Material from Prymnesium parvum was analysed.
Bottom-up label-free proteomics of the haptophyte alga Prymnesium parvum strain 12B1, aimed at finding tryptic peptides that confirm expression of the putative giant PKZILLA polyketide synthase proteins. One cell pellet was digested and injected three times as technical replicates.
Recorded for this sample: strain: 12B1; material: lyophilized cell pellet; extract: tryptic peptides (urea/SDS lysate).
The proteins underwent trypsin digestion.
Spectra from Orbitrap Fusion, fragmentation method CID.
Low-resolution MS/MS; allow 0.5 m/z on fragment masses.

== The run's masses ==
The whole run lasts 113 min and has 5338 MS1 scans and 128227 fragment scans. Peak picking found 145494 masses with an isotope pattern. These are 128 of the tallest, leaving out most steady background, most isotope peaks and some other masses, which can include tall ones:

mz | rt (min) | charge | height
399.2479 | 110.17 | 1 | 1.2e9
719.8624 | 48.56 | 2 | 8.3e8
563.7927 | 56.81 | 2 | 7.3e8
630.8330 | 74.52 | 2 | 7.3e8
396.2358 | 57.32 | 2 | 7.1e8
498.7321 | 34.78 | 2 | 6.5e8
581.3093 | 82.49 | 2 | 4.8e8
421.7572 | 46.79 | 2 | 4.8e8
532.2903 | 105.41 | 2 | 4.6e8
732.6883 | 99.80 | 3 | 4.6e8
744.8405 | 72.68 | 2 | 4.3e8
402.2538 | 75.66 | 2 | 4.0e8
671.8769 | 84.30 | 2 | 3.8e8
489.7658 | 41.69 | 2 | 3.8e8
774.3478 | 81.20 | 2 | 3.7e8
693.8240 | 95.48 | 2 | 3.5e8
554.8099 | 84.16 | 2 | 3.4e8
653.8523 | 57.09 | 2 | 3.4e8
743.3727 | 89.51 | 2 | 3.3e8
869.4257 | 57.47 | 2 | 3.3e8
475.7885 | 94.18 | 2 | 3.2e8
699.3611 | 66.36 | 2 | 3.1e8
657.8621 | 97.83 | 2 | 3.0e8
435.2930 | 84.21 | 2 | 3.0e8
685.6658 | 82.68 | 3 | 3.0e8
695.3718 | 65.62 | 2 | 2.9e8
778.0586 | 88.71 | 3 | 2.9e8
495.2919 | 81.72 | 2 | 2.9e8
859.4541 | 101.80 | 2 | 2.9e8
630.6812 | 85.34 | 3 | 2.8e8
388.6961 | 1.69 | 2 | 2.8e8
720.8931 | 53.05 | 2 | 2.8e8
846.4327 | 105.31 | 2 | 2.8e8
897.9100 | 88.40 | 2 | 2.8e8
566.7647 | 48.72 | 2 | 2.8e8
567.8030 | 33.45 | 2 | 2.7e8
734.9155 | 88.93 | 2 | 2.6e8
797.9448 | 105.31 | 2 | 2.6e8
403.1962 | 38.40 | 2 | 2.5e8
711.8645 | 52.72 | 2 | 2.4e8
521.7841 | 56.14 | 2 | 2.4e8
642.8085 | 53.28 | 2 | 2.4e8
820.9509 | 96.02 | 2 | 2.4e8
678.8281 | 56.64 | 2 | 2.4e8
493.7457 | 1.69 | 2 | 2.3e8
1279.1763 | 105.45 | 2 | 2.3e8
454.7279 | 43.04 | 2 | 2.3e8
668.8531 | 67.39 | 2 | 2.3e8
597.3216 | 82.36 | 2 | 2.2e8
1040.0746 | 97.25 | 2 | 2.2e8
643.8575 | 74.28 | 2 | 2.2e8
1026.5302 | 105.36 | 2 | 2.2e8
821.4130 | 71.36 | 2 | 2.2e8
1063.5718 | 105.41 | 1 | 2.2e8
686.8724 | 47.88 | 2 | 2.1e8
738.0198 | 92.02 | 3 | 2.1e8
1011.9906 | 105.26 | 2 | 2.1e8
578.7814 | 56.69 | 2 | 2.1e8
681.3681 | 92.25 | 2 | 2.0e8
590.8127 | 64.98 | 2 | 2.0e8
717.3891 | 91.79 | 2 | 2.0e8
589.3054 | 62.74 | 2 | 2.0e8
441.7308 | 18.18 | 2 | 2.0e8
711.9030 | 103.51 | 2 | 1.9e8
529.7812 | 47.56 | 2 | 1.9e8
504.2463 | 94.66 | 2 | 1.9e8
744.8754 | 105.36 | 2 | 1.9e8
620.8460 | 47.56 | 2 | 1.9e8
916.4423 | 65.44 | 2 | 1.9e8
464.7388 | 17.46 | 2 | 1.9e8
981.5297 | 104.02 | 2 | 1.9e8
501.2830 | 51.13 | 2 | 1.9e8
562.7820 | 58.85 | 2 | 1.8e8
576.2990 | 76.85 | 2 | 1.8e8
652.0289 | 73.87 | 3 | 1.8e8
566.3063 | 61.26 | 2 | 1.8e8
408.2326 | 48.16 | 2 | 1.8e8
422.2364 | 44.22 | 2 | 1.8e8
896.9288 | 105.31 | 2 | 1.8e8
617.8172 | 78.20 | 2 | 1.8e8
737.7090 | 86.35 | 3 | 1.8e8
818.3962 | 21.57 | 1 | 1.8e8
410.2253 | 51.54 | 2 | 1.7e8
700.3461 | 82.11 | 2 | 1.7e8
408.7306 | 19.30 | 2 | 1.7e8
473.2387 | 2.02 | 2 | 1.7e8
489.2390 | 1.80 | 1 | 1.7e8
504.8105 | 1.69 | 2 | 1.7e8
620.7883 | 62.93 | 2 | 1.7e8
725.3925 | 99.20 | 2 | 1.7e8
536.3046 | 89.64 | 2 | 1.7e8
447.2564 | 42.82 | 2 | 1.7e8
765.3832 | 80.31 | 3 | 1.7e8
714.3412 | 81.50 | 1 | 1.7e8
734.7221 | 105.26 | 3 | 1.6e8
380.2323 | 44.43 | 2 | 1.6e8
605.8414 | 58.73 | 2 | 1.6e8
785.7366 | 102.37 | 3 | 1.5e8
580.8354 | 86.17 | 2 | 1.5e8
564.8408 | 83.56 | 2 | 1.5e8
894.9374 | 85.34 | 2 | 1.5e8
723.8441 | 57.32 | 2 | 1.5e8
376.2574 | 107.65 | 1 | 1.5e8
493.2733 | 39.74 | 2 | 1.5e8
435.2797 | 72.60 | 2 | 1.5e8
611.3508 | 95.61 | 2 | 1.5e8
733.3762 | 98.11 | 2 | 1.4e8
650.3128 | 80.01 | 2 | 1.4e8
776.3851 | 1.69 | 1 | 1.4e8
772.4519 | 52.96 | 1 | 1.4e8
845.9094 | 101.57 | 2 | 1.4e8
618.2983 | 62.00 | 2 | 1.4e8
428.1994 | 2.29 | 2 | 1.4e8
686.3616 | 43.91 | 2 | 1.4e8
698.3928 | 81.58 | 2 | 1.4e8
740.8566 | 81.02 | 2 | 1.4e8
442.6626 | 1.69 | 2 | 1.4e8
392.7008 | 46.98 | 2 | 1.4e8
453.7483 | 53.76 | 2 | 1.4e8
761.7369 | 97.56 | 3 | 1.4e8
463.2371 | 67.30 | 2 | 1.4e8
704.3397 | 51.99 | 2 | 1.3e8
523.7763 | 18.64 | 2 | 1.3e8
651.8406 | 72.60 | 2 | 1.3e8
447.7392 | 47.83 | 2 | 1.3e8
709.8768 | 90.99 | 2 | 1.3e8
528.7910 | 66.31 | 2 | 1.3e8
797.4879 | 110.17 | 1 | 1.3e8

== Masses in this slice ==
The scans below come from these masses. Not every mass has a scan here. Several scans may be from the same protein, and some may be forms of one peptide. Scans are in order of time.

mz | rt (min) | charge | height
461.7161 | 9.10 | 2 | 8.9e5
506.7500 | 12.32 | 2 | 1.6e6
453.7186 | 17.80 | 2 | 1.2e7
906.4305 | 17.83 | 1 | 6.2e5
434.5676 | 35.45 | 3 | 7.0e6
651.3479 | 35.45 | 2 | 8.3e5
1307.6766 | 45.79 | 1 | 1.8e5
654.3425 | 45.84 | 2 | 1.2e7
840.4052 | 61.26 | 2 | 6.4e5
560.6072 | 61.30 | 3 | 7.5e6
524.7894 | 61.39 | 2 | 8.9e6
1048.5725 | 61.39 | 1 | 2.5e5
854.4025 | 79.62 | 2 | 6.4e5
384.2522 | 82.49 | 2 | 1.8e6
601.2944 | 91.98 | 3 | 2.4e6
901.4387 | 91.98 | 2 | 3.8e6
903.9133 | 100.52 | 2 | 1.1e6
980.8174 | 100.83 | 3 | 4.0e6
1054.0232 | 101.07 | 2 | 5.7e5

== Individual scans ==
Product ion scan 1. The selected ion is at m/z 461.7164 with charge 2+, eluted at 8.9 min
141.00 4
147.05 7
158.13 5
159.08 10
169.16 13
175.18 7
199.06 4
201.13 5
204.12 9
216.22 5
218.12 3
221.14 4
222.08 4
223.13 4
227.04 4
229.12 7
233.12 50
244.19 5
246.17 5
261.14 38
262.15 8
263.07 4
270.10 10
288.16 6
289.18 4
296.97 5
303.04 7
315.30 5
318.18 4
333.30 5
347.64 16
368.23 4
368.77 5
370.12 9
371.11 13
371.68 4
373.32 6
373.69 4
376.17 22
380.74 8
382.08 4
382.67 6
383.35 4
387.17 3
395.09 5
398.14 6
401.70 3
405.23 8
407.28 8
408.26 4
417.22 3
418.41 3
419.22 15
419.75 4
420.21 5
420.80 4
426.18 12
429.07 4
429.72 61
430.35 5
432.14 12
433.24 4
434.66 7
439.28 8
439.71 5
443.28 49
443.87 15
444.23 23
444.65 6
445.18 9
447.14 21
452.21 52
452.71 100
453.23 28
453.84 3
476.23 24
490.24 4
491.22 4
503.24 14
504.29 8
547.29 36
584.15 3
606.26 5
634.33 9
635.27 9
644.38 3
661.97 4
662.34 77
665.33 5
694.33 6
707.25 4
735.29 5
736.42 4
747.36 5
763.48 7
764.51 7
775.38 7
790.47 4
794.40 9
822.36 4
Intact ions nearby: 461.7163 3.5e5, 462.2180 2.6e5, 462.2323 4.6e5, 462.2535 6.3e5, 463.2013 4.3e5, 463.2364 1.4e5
Assignments: 147.05 is y1, 204.12 is y2, 233.12 is a2, 261.14 is b2, 288.16 is y3-17, 376.17 is b3, 419.22 is y5 or a4, 447.14 is b4, 452.71 is precursor-18(2+), 476.23 is y6, 547.29 is y7, 662.34 is y8, 775.38 is y9
Proposed sequence: M[Oxidation]LDAGGGTGK, 99%

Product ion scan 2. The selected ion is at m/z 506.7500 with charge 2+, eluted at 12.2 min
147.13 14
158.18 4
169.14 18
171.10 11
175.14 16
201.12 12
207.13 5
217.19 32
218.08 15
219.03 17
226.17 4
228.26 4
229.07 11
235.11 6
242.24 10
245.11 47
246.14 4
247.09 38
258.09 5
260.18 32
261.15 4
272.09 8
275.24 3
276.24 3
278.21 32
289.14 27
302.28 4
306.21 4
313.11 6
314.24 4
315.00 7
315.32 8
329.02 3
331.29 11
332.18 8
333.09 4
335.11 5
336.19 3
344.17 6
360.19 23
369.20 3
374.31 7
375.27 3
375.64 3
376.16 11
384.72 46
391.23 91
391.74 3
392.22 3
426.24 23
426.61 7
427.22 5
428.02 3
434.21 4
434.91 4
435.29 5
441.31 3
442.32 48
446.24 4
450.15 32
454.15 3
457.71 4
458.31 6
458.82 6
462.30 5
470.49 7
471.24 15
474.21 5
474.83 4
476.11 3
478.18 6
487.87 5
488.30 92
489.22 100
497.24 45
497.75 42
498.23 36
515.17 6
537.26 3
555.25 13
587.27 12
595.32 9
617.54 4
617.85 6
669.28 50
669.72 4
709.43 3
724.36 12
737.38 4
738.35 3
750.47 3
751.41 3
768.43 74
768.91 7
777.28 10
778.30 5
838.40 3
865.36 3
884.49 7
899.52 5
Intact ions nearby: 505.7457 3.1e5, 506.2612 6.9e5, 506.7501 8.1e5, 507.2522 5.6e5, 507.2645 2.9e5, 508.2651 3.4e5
Assignments: 175.14 is y1, 217.19 is a2, 245.11 is b2, 272.09 is y2-17, 278.21 is y4(2+), 289.14 is y2, 344.17 is b3, 384.72 is y6(2+), 426.24 is y3, 450.15 is y7(2+), 458.31 is b4, 497.75 is precursor-18(2+), 537.26 is y4-18, 555.25 is y4, 587.27 is b5, 669.28 is y5, 724.36 is b6, 768.43 is y6, 838.40 is b7
Proposed sequence: IMVNEHNR, 99%

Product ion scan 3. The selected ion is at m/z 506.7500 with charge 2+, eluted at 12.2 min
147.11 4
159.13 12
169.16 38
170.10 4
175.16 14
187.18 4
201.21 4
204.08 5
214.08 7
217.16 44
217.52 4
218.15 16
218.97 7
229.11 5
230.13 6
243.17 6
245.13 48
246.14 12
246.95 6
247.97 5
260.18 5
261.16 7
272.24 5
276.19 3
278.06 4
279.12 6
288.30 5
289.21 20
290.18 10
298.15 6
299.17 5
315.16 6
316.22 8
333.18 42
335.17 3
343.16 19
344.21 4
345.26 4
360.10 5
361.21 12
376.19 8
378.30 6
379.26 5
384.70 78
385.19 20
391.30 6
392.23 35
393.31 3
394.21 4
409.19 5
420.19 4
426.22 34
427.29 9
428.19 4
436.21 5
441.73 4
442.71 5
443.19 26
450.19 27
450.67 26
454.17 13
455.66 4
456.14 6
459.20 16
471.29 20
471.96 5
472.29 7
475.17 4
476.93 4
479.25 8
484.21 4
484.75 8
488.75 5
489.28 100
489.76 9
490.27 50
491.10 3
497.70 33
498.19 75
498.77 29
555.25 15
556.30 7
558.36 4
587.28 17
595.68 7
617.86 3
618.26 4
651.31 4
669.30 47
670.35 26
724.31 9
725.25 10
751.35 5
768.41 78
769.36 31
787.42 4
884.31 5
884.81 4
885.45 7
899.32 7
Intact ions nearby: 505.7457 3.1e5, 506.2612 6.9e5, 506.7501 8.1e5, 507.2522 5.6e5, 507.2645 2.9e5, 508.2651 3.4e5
Same precursor as scan 2 and at about the same time. Recurring here: scan 2's y1, y2, y3, y4, y5, y6, y6(2+) and y7(2+).
Assignments: 175.16 is y1, 217.16 is a2, 245.13 is b2, 289.21 is y2, 316.22 is a3, 344.21 is b3, 384.70 is y6(2+), 409.19 is y3-17, 426.22 is y3, 427.29 is y3 iso1, 450.19 is y7(2+), 498.19 is precursor-18(2+), 555.25 is y4, 556.30 is y4 iso1, 587.28 is b5, 651.31 is y5-18, 669.30 is y5, 670.35 is y5 iso1, 724.31 is b6, 751.35 is y6-17, 768.41 is y6, 769.36 is y6 iso1, 899.32 is y7
Proposed sequence: IMVNEHNR, 99%

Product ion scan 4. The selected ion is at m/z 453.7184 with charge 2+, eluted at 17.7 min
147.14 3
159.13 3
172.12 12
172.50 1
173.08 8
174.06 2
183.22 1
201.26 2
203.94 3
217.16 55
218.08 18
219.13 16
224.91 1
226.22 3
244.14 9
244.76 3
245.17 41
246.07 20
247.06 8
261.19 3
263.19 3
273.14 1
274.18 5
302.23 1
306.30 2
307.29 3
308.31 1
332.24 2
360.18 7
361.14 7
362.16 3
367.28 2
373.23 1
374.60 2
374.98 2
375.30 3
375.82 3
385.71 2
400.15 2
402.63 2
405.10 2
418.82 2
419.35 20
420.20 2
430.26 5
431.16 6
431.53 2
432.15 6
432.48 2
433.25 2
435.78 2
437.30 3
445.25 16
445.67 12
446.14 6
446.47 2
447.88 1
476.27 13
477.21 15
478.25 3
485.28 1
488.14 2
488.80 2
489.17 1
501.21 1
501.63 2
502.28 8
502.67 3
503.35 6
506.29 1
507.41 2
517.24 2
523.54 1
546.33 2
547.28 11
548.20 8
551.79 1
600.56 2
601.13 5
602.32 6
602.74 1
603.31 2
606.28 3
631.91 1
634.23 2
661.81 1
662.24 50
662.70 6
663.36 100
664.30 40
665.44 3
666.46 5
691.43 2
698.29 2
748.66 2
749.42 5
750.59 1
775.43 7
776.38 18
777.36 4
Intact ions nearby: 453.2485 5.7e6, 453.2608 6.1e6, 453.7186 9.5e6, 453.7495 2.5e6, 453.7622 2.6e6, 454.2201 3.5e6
Against scan 1, this peptide measures about 16.00 Da lighter. Shared peaks include scan 1's y1, y6, y7, y8 and y9. Moved by the same mass: scan 1's b2 to 245.17, b3 to 360.18, b4 to 431.16.
Assignments: 147.14 is y1, 217.16 is a2, 245.17 is b2, 360.18 is b3, 419.35 is y5, 420.20 is y5 iso1, 431.16 is b4, 476.27 is y6, 547.28 is y7, 602.32 is b7, 662.24 is y8, 775.43 is y9
Proposed sequence: MLDAGGGTGK, 99%

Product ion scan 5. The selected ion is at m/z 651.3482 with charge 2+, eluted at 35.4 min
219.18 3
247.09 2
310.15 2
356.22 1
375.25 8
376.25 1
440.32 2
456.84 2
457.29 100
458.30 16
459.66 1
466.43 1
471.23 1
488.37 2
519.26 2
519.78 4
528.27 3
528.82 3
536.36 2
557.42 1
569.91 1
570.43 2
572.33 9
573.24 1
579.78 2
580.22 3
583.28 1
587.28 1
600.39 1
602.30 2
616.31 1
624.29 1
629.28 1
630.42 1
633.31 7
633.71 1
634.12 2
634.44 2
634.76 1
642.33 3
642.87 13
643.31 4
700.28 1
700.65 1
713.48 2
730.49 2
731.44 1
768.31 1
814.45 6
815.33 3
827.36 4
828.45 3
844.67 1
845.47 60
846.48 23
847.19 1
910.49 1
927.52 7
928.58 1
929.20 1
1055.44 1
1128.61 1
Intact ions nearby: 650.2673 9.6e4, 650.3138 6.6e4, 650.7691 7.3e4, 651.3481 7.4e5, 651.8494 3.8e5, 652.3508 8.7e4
Assignments: 219.18 is a2, 375.25 is b3, 376.25 is b3 iso1, 457.29 is y4, 458.30 is y4 iso1, 488.37 is b4, 528.27 is y9(2+), 572.33 is y5, 573.24 is y5 iso1, 602.30 is b5, 642.33 is precursor-18(2+), 814.45 is y7, 815.33 is y7 iso1, 827.36 is b7-18, 845.47 is b7, 846.48 is b7 iso1, 927.52 is y8, 928.58 is y8 iso1
Proposed sequence: FVQLNKDPANR, 99%

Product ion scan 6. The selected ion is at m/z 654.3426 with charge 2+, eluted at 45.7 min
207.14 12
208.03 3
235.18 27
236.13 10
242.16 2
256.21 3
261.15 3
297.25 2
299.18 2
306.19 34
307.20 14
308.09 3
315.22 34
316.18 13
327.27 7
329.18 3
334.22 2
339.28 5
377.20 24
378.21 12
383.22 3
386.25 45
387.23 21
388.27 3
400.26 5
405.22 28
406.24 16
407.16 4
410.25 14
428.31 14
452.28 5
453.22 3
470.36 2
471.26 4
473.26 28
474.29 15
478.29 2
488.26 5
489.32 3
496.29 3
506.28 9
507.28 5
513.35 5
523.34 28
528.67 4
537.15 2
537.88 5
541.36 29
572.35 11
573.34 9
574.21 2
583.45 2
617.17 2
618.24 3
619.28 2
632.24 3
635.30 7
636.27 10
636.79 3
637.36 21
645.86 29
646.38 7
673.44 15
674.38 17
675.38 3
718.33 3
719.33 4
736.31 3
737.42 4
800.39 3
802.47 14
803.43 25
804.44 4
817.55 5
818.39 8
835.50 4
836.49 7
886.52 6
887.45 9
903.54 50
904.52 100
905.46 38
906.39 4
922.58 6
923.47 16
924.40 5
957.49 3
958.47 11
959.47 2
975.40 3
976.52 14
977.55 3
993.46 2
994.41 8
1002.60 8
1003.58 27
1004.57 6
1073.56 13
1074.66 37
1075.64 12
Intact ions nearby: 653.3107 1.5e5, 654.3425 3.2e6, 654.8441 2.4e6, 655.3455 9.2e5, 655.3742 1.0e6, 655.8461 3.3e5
Assignments: 207.14 is a2, 235.18 is b2, 297.25 is y3-18, 306.19 is b3, 315.22 is y3, 377.20 is a4, 386.25 is y4, 405.22 is b4, 452.28 is y9(2+), 473.26 is y5, 478.29 is a5, 488.26 is b5-18, 506.28 is b5, 572.35 is y6, 635.30 is b6, 673.44 is y7, 718.33 is b7-18, 736.31 is b7, 802.47 is y8, 835.50 is b8, 886.52 is y9-17, 903.54 is y9, 904.52 is b9-18, 905.46 is b9-18 iso1, 922.58 is b9, 993.46 is b10, 1002.60 is y10, 1073.56 is y11
Proposed sequence: YAAVTETVSAPAK, 99%

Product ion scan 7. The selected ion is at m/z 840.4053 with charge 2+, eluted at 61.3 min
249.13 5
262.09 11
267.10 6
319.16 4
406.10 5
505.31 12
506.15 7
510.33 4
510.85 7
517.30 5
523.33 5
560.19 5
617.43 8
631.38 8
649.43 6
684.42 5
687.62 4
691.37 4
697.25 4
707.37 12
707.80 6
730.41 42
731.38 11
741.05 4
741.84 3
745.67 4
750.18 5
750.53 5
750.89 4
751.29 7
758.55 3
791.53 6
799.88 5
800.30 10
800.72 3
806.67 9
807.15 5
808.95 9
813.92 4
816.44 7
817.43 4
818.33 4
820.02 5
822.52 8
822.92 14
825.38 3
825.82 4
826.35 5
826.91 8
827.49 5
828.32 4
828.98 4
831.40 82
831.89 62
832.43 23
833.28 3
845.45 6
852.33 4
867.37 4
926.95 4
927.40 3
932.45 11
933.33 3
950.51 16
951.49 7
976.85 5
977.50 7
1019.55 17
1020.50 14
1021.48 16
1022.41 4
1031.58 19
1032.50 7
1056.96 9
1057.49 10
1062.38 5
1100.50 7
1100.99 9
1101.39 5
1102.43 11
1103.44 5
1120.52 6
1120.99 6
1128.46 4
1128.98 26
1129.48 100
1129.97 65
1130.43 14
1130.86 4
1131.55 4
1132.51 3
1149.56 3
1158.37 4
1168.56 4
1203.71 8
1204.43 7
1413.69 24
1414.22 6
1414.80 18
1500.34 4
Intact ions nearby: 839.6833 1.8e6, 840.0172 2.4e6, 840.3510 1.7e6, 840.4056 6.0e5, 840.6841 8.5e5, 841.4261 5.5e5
Assignments: 249.13 is b2-18, 267.10 is b2, 505.31 is y5, 631.38 is b6-18, 649.43 is b6, 707.37 is y13(2+), 730.41 is y7, 731.38 is y7 iso1, 831.40 is precursor-18(2+), 845.45 is y8, 932.45 is b8-18, 933.33 is b8-18 iso1, 950.51 is b8, 951.49 is b8 iso1, 1019.55 is a9, 1031.58 is y9, 1032.50 is y9 iso1, 1102.43 is y10, 1103.44 is y10 iso1, 1203.71 is y11, 1413.69 is y13
Proposed sequence: EHPLTAWDPQATTGR, 99%

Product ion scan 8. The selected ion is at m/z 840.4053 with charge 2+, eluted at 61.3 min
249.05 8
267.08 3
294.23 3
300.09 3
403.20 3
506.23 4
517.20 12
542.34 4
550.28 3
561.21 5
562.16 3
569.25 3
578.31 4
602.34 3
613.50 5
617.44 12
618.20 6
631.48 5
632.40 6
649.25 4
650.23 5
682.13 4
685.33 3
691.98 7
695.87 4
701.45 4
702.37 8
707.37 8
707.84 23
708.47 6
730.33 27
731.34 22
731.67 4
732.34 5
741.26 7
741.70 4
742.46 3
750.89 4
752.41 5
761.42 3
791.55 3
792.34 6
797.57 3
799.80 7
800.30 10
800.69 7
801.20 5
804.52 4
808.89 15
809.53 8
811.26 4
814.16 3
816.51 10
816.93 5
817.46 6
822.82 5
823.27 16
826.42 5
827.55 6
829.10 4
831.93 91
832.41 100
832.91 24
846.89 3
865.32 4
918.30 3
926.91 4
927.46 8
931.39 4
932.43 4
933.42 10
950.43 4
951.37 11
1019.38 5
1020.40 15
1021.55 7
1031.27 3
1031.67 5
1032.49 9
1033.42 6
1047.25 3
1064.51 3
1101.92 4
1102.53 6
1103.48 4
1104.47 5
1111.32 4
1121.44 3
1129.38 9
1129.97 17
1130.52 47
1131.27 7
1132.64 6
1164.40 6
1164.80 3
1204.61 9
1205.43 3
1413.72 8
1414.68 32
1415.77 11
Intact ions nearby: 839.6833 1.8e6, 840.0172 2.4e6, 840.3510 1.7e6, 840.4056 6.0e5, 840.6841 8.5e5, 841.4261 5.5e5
The same precursor as scan 7 and at about the same time. Recurring here: scan 7's b2, b6, b8, y7, y10, y13 and y13(2+).
Assignments: 249.05 is b2-18, 267.08 is b2, 550.28 is a5, 578.31 is b5, 649.25 is b6, 707.84 is y13(2+), 730.33 is y7, 932.43 is b8-18, 950.43 is b8, 1102.53 is y10, 1103.48 is y10 iso1, 1413.72 is y13
Proposed sequence: EHPLTAWDPQATTGR, 90%

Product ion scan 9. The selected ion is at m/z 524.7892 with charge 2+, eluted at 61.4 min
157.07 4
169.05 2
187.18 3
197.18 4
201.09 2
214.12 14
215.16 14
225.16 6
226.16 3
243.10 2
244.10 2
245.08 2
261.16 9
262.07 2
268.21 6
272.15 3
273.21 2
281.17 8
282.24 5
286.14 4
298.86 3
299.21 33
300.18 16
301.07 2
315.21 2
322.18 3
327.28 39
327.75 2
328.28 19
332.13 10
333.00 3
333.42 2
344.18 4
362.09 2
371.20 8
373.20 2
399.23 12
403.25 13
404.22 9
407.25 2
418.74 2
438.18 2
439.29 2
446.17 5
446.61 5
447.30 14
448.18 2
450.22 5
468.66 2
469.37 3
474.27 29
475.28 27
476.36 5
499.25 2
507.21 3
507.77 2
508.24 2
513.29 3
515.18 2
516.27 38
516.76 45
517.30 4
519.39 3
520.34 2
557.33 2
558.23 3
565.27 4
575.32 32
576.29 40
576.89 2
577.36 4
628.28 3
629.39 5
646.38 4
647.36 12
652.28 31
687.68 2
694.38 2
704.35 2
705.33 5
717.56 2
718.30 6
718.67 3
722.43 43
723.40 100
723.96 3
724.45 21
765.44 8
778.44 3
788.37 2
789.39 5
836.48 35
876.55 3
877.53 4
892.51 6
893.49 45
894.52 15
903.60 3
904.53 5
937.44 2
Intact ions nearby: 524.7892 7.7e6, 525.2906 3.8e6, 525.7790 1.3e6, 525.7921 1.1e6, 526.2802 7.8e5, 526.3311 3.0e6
Assignments: 157.07 is b2, 214.12 is b3, 244.10 is y2-17, 261.16 is y2, 299.21 is a4, 315.21 is y3-17, 327.28 is b4, 332.13 is y3, 403.25 is y4, 474.27 is y5 or b5, 516.27 is precursor-18(2+), 516.76 is precursor-17(2+), 575.32 is y6, 628.28 is b7-18, 646.38 is b7, 704.35 is y7-18, 705.33 is y7-17, 722.43 is y7, 892.51 is y9
Proposed sequence: GVGLFTAAANK, 99%

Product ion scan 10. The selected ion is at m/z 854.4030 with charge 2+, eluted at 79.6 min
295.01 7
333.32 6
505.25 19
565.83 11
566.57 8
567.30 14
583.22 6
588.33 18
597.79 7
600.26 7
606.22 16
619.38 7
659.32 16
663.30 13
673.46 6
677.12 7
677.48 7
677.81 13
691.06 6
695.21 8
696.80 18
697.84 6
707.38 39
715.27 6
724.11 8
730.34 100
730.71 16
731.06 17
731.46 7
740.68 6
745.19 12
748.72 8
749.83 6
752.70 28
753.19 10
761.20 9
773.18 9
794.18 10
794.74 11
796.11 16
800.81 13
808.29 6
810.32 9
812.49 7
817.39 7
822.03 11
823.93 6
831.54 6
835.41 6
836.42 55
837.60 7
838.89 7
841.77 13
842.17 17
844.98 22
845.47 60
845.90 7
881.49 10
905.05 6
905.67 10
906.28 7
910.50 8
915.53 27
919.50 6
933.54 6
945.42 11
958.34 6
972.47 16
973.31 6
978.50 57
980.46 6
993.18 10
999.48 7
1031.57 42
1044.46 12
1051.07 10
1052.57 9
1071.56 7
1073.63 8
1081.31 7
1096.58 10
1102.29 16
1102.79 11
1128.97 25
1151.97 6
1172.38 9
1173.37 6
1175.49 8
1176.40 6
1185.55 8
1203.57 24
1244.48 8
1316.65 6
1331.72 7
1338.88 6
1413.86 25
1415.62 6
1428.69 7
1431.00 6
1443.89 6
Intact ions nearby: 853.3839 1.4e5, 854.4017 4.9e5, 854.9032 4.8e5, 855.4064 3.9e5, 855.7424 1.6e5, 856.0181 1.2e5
Against scan 7, this peptide measures about 28.00 Da heavier. Recurring here: scan 7's y7, y9, y10, y13 and y13(2+). Moved by the same mass: scan 7's b2 to 295.01, b6 to 677.48, b8 to 978.50.
Assignments: 295.01 is b2, 333.32 is y3, 505.25 is b4 or y5, 588.33 is b5-18, 606.22 is b5, 659.32 is b6-18, 677.48 is b6, 707.38 is y13(2+), 730.34 is y7, 835.41 is a7, 978.50 is b8, 1031.57 is y9, 1102.79 is y10, 1203.57 is y11 or b10, 1316.65 is y12, 1413.86 is y13
Proposed sequence: [Formyl]-EHPLTAWDPQATTGR, 85%

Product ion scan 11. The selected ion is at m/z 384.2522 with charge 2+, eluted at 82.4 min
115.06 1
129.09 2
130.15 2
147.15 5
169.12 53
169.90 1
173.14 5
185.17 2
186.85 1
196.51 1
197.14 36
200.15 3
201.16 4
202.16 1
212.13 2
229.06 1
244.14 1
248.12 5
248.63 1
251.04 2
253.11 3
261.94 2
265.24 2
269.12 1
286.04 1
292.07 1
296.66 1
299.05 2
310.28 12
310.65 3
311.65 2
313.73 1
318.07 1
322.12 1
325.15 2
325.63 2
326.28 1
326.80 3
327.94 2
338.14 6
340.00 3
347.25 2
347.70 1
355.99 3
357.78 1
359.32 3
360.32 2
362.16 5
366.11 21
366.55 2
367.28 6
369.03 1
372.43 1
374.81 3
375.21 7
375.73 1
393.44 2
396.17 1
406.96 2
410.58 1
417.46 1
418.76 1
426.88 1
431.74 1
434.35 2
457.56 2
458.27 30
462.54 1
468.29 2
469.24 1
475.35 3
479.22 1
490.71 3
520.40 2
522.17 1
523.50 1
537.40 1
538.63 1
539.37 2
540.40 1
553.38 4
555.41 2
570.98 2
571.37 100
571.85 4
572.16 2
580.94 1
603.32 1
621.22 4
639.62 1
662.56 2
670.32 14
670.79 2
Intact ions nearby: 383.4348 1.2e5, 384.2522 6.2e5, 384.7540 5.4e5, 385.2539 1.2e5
Assignments: 129.09 is y1-18, 147.15 is y1, 169.12 is a2, 197.14 is b2, 248.12 is y2, 310.28 is b3, 458.27 is y4, 553.38 is y5-18, 571.37 is y5, 670.32 is y6
Proposed sequence: PVLPITK, 99%

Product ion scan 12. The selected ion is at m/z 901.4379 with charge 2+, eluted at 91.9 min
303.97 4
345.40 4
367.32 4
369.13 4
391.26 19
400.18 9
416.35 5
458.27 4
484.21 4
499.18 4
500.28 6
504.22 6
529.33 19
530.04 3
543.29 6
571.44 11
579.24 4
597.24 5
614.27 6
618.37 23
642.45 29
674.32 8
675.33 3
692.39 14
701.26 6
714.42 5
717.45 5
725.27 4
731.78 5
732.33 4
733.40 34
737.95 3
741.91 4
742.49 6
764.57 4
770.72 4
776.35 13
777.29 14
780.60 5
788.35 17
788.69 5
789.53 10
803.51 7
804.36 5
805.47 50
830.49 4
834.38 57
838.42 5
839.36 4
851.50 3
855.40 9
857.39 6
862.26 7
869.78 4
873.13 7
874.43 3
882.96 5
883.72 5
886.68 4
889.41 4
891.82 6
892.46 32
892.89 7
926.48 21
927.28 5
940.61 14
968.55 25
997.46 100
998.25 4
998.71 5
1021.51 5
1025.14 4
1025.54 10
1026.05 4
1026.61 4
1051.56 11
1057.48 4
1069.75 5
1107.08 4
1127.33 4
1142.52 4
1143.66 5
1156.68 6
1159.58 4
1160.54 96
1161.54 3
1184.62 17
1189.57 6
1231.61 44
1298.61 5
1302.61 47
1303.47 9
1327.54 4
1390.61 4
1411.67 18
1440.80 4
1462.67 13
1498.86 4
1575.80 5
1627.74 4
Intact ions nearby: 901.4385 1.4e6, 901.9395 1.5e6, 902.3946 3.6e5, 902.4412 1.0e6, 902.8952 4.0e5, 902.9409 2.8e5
Assignments: 391.26 is y3, 500.28 is b4, 504.22 is y4, 543.29 is a5, 571.44 is b5, 618.37 is y5, 642.45 is b6, 733.40 is y6, 788.35 is y13(2+), 805.47 is b7, 834.38 is y7, 892.46 is precursor-18(2+), 940.61 is a8, 968.55 is b8, 997.46 is y8, 1051.56 is b9-18, 1142.52 is y9-18, 1160.54 is y9, 1161.54 is y9 iso1, 1184.62 is b10, 1231.61 is y10, 1298.61 is b11, 1302.61 is y11, 1303.47 is y11 iso1, 1411.67 is b12, 1462.67 is y12, 1498.86 is b13, 1575.80 is y13, 1627.74 is b14
Proposed sequence: IILC[Carbamidomethyl]AAYYTDNLSER, 99%

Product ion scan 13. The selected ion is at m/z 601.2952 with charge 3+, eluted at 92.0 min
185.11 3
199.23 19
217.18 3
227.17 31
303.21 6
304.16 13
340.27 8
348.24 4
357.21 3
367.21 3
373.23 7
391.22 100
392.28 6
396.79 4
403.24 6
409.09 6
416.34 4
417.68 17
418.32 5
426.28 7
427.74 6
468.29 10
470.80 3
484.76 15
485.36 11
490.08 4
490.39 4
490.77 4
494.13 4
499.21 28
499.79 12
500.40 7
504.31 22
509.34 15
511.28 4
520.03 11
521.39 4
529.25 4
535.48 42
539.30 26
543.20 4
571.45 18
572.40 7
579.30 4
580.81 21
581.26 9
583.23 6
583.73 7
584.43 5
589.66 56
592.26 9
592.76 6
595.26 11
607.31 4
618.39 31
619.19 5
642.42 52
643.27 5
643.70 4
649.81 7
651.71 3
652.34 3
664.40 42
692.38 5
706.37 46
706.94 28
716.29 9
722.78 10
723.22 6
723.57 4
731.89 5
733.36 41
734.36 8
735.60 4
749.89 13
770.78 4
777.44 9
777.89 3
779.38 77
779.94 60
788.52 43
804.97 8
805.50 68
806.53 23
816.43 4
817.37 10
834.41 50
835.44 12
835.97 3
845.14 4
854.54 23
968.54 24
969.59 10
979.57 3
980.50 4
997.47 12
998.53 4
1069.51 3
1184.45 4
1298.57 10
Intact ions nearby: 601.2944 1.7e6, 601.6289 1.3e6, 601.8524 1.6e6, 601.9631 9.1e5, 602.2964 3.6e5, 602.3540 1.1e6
Same neutral mass as scan 12, at another charge and at about the same time. Recurring here: that scan's b11, y3, y4, y5, y6, y7, y8 and y13(2+).
Assignments: 199.23 is a2, 227.17 is b2, 304.16 is y2, 340.27 is b3, 367.21 is y6(2+), 373.23 is y3-18, 391.22 is y3, 392.28 is y3 iso1, 403.24 is b7(2+), 417.68 is y7(2+), 484.76 is b8(2+), 499.21 is y8(2+), 504.31 is y4, 535.48 is b9(2+), 571.45 is b5, 572.40 is b5 iso1, 580.81 is y9(2+), 618.39 is y5, 642.42 is b6, 643.27 is b6 iso1, 649.81 is b11(2+), 706.37 is b12(2+), 716.29 is y6-17, 731.89 is y12(2+), 733.36 is y6, 734.36 is y6 iso1, 749.89 is b13(2+), 779.38 is y13-18(2+), 788.52 is y13(2+), 805.50 is b7, 806.53 is b7 iso1, 816.43 is y7-18, 817.37 is y7-17, 834.41 is y7, 835.44 is y7 iso1, 845.14 is y14(2+), 968.54 is b8, 969.59 is b8 iso1, 980.50 is y8-17, 997.47 is y8, 998.53 is y8 iso1, 1069.51 is b9, 1298.57 is b11
Proposed sequence: IILC[Carbamidomethyl]AAYYTDNLSER, 99%

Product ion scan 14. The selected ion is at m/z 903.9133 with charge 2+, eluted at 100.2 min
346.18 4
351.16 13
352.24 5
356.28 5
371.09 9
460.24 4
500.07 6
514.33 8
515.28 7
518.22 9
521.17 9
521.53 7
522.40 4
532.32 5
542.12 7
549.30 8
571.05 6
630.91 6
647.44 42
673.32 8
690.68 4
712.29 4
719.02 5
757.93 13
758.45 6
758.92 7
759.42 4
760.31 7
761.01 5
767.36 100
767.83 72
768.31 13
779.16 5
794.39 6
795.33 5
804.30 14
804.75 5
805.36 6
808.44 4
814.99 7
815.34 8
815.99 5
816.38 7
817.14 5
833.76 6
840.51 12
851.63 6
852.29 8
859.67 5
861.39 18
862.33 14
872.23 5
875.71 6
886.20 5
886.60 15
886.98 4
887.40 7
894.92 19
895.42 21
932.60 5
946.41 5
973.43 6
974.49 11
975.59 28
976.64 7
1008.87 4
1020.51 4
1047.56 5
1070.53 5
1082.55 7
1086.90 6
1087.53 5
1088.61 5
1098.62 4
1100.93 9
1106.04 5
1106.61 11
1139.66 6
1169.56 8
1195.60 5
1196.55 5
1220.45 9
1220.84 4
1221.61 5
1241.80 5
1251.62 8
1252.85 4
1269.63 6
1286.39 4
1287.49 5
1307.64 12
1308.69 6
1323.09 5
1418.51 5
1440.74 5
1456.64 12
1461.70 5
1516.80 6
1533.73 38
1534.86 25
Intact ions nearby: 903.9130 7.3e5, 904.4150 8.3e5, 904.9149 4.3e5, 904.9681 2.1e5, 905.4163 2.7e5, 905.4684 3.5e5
Assignments: 351.16 is y3, 371.09 is b3, 500.07 is b4, 521.17 is y5, 673.32 is a6, 767.36 is y14(2+), 804.30 is y7 or a7, 815.34 is b7-17, 861.39 is y8, 894.92 is precursor-18(2+), 946.41 is b8, 975.59 is y9, 976.64 is y9 iso1, 1082.55 is b10-18, 1106.61 is y10, 1220.45 is y11, 1269.63 is b11-17, 1286.39 is b11, 1307.64 is y12, 1308.69 is y12 iso1, 1456.64 is b13, 1533.73 is y14, 1534.86 is y14 iso1
Proposed sequence: C[Carbamidomethyl]LPESNMNGPWGLGFK, 99%

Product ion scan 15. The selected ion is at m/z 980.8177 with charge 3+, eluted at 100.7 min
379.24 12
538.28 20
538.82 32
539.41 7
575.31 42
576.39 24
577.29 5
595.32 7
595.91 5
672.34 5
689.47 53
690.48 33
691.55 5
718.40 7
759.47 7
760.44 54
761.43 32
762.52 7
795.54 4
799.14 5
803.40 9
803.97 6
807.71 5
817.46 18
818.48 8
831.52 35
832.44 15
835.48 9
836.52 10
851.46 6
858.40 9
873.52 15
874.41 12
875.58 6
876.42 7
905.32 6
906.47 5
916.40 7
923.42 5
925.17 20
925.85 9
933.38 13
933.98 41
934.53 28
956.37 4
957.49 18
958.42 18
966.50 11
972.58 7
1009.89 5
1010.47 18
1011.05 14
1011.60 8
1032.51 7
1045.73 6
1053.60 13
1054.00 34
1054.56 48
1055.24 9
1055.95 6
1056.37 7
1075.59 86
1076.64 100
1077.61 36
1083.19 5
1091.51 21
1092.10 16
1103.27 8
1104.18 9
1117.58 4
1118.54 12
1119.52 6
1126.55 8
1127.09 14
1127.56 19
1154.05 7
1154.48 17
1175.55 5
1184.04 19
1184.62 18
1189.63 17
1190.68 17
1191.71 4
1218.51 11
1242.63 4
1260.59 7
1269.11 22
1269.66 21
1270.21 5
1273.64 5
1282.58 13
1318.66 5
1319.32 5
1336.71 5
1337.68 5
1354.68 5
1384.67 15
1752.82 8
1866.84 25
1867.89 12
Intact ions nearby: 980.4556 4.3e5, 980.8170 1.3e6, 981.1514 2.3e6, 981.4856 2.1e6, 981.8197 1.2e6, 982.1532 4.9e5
Assignments: 379.24 is y3, 538.28 is y10(2+), 575.31 is y5, 595.32 is y11(2+), 672.34 is y6-17, 689.47 is y6, 718.40 is b7-18, 760.44 is y7, 761.43 is y7 iso1, 817.46 is b8-18 or y15-18(2+), 831.52 is y8, 832.44 is y8 iso1, 835.48 is b8, 876.42 is b17(2+), 933.38 is b18(2+), 1010.47 is y19(2+), 1054.00 is y20(2+), 1075.59 is y10, 1091.51 is b21(2+), 1103.27 is y21(2+), 1117.58 is b22-18(2+), 1126.55 is b22(2+), 1184.04 is b23(2+), 1189.63 is y11, 1218.51 is y23(2+), 1269.11 is y24(2+), 1336.71 is y12, 1337.68 is y12 iso1
Proposed sequence: YAAVTETVSAPAKGEEFNPFAANPVGFR, 99%

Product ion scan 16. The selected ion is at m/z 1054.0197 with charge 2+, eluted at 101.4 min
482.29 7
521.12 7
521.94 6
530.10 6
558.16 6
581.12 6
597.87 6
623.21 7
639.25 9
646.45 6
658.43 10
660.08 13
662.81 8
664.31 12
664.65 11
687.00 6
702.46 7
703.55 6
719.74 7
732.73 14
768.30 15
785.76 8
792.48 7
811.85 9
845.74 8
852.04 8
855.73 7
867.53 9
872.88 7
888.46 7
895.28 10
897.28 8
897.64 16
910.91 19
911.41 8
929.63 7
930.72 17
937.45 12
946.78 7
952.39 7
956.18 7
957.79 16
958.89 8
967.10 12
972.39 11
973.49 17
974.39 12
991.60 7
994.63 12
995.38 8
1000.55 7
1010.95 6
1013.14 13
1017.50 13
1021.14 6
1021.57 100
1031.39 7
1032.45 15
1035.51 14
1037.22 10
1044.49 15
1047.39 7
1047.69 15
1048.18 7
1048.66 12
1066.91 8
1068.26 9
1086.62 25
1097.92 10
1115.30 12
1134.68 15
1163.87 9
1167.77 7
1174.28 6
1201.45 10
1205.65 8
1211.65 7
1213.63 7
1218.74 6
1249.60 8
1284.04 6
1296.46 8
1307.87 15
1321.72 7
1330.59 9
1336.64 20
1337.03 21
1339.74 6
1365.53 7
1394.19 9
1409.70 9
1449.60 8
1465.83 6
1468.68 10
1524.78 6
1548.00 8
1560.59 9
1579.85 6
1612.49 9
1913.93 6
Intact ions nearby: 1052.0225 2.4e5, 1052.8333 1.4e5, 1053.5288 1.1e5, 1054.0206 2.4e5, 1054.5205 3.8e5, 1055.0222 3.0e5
Assignments: 639.25 is y5, 658.43 is b7, 768.30 is y6, 867.53 is y7, 897.64 is y17(2+), 973.49 is b10, 974.39 is b10 iso1, 1021.57 is y9, 1086.62 is b11, 1134.68 is y10, 1249.60 is y11, 1321.72 is b14-18, 1336.64 is y12, 1339.74 is b14, 1468.68 is b15
Proposed sequence: VLTTDGALSDLPGVEM[Oxidation]M[Oxidation]LGR, 99%

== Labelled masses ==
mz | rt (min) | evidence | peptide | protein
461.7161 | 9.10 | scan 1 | M[Oxidation]LDAGGGTGK | Uncharacterized protein (A0AB34JTT7)
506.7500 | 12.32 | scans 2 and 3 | IMVNEHNR | Uncharacterized protein (A0AB34JTT7)
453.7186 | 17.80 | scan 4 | MLDAGGGTGK | Uncharacterized protein (A0AB34JTT7)
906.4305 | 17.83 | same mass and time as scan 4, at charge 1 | MLDAGGGTGK | Uncharacterized protein (A0AB34JTT7)
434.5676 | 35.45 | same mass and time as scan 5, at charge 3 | FVQLNKDPANR | Uncharacterized protein (A0AB34JTT7)
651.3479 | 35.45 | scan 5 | FVQLNKDPANR | Uncharacterized protein (A0AB34JTT7)
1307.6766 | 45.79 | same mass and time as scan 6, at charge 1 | YAAVTETVSAPAK | Uncharacterized protein (A0AB34JTT7)
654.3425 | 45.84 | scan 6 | YAAVTETVSAPAK | Uncharacterized protein (A0AB34JTT7)
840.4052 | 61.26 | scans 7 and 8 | EHPLTAWDPQATTGR | Uncharacterized protein (A0AB34JTT7)
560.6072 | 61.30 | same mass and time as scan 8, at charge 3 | EHPLTAWDPQATTGR | Uncharacterized protein (A0AB34JTT7)
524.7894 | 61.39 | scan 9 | GVGLFTAAANK | Uncharacterized protein (A0AB34JTT7)
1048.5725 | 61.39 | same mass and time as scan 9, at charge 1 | GVGLFTAAANK | Uncharacterized protein (A0AB34JTT7)
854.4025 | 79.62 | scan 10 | [Formyl]-EHPLTAWDPQATTGR | Uncharacterized protein (A0AB34JTT7)
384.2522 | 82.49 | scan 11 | PVLPITK | Uncharacterized protein (A0AB34JTT7)
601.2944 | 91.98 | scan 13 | IILC[Carbamidomethyl]AAYYTDNLSER | Uncharacterized protein (A0AB34JTT7)
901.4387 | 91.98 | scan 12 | IILC[Carbamidomethyl]AAYYTDNLSER | Uncharacterized protein (A0AB34JTT7)
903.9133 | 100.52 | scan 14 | C[Carbamidomethyl]LPESNMNGPWGLGFK | Uncharacterized protein (A0AB34JTT7)
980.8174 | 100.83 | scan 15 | YAAVTETVSAPAKGEEFNPFAANPVGFR | Uncharacterized protein (A0AB34JTT7)
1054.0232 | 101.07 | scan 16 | VLTTDGALSDLPGVEM[Oxidation]M[Oxidation]LGR | Uncharacterized protein (A0AB34JTT7)

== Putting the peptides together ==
- Scans 1, 2, 3, 4, 5, 6, 7, 8, 9, 10, 11, 12, 13, 14, 15 and 16: 11 peptides of Uncharacterized protein (AB1Y20_019981, A0AB34JTT7). These scans cover residues 284-298, 311-321, 363-372, 390-404, 406-425, 442-448, 500-515, 532-559, 563-573 and 595-602 of its 876 residues.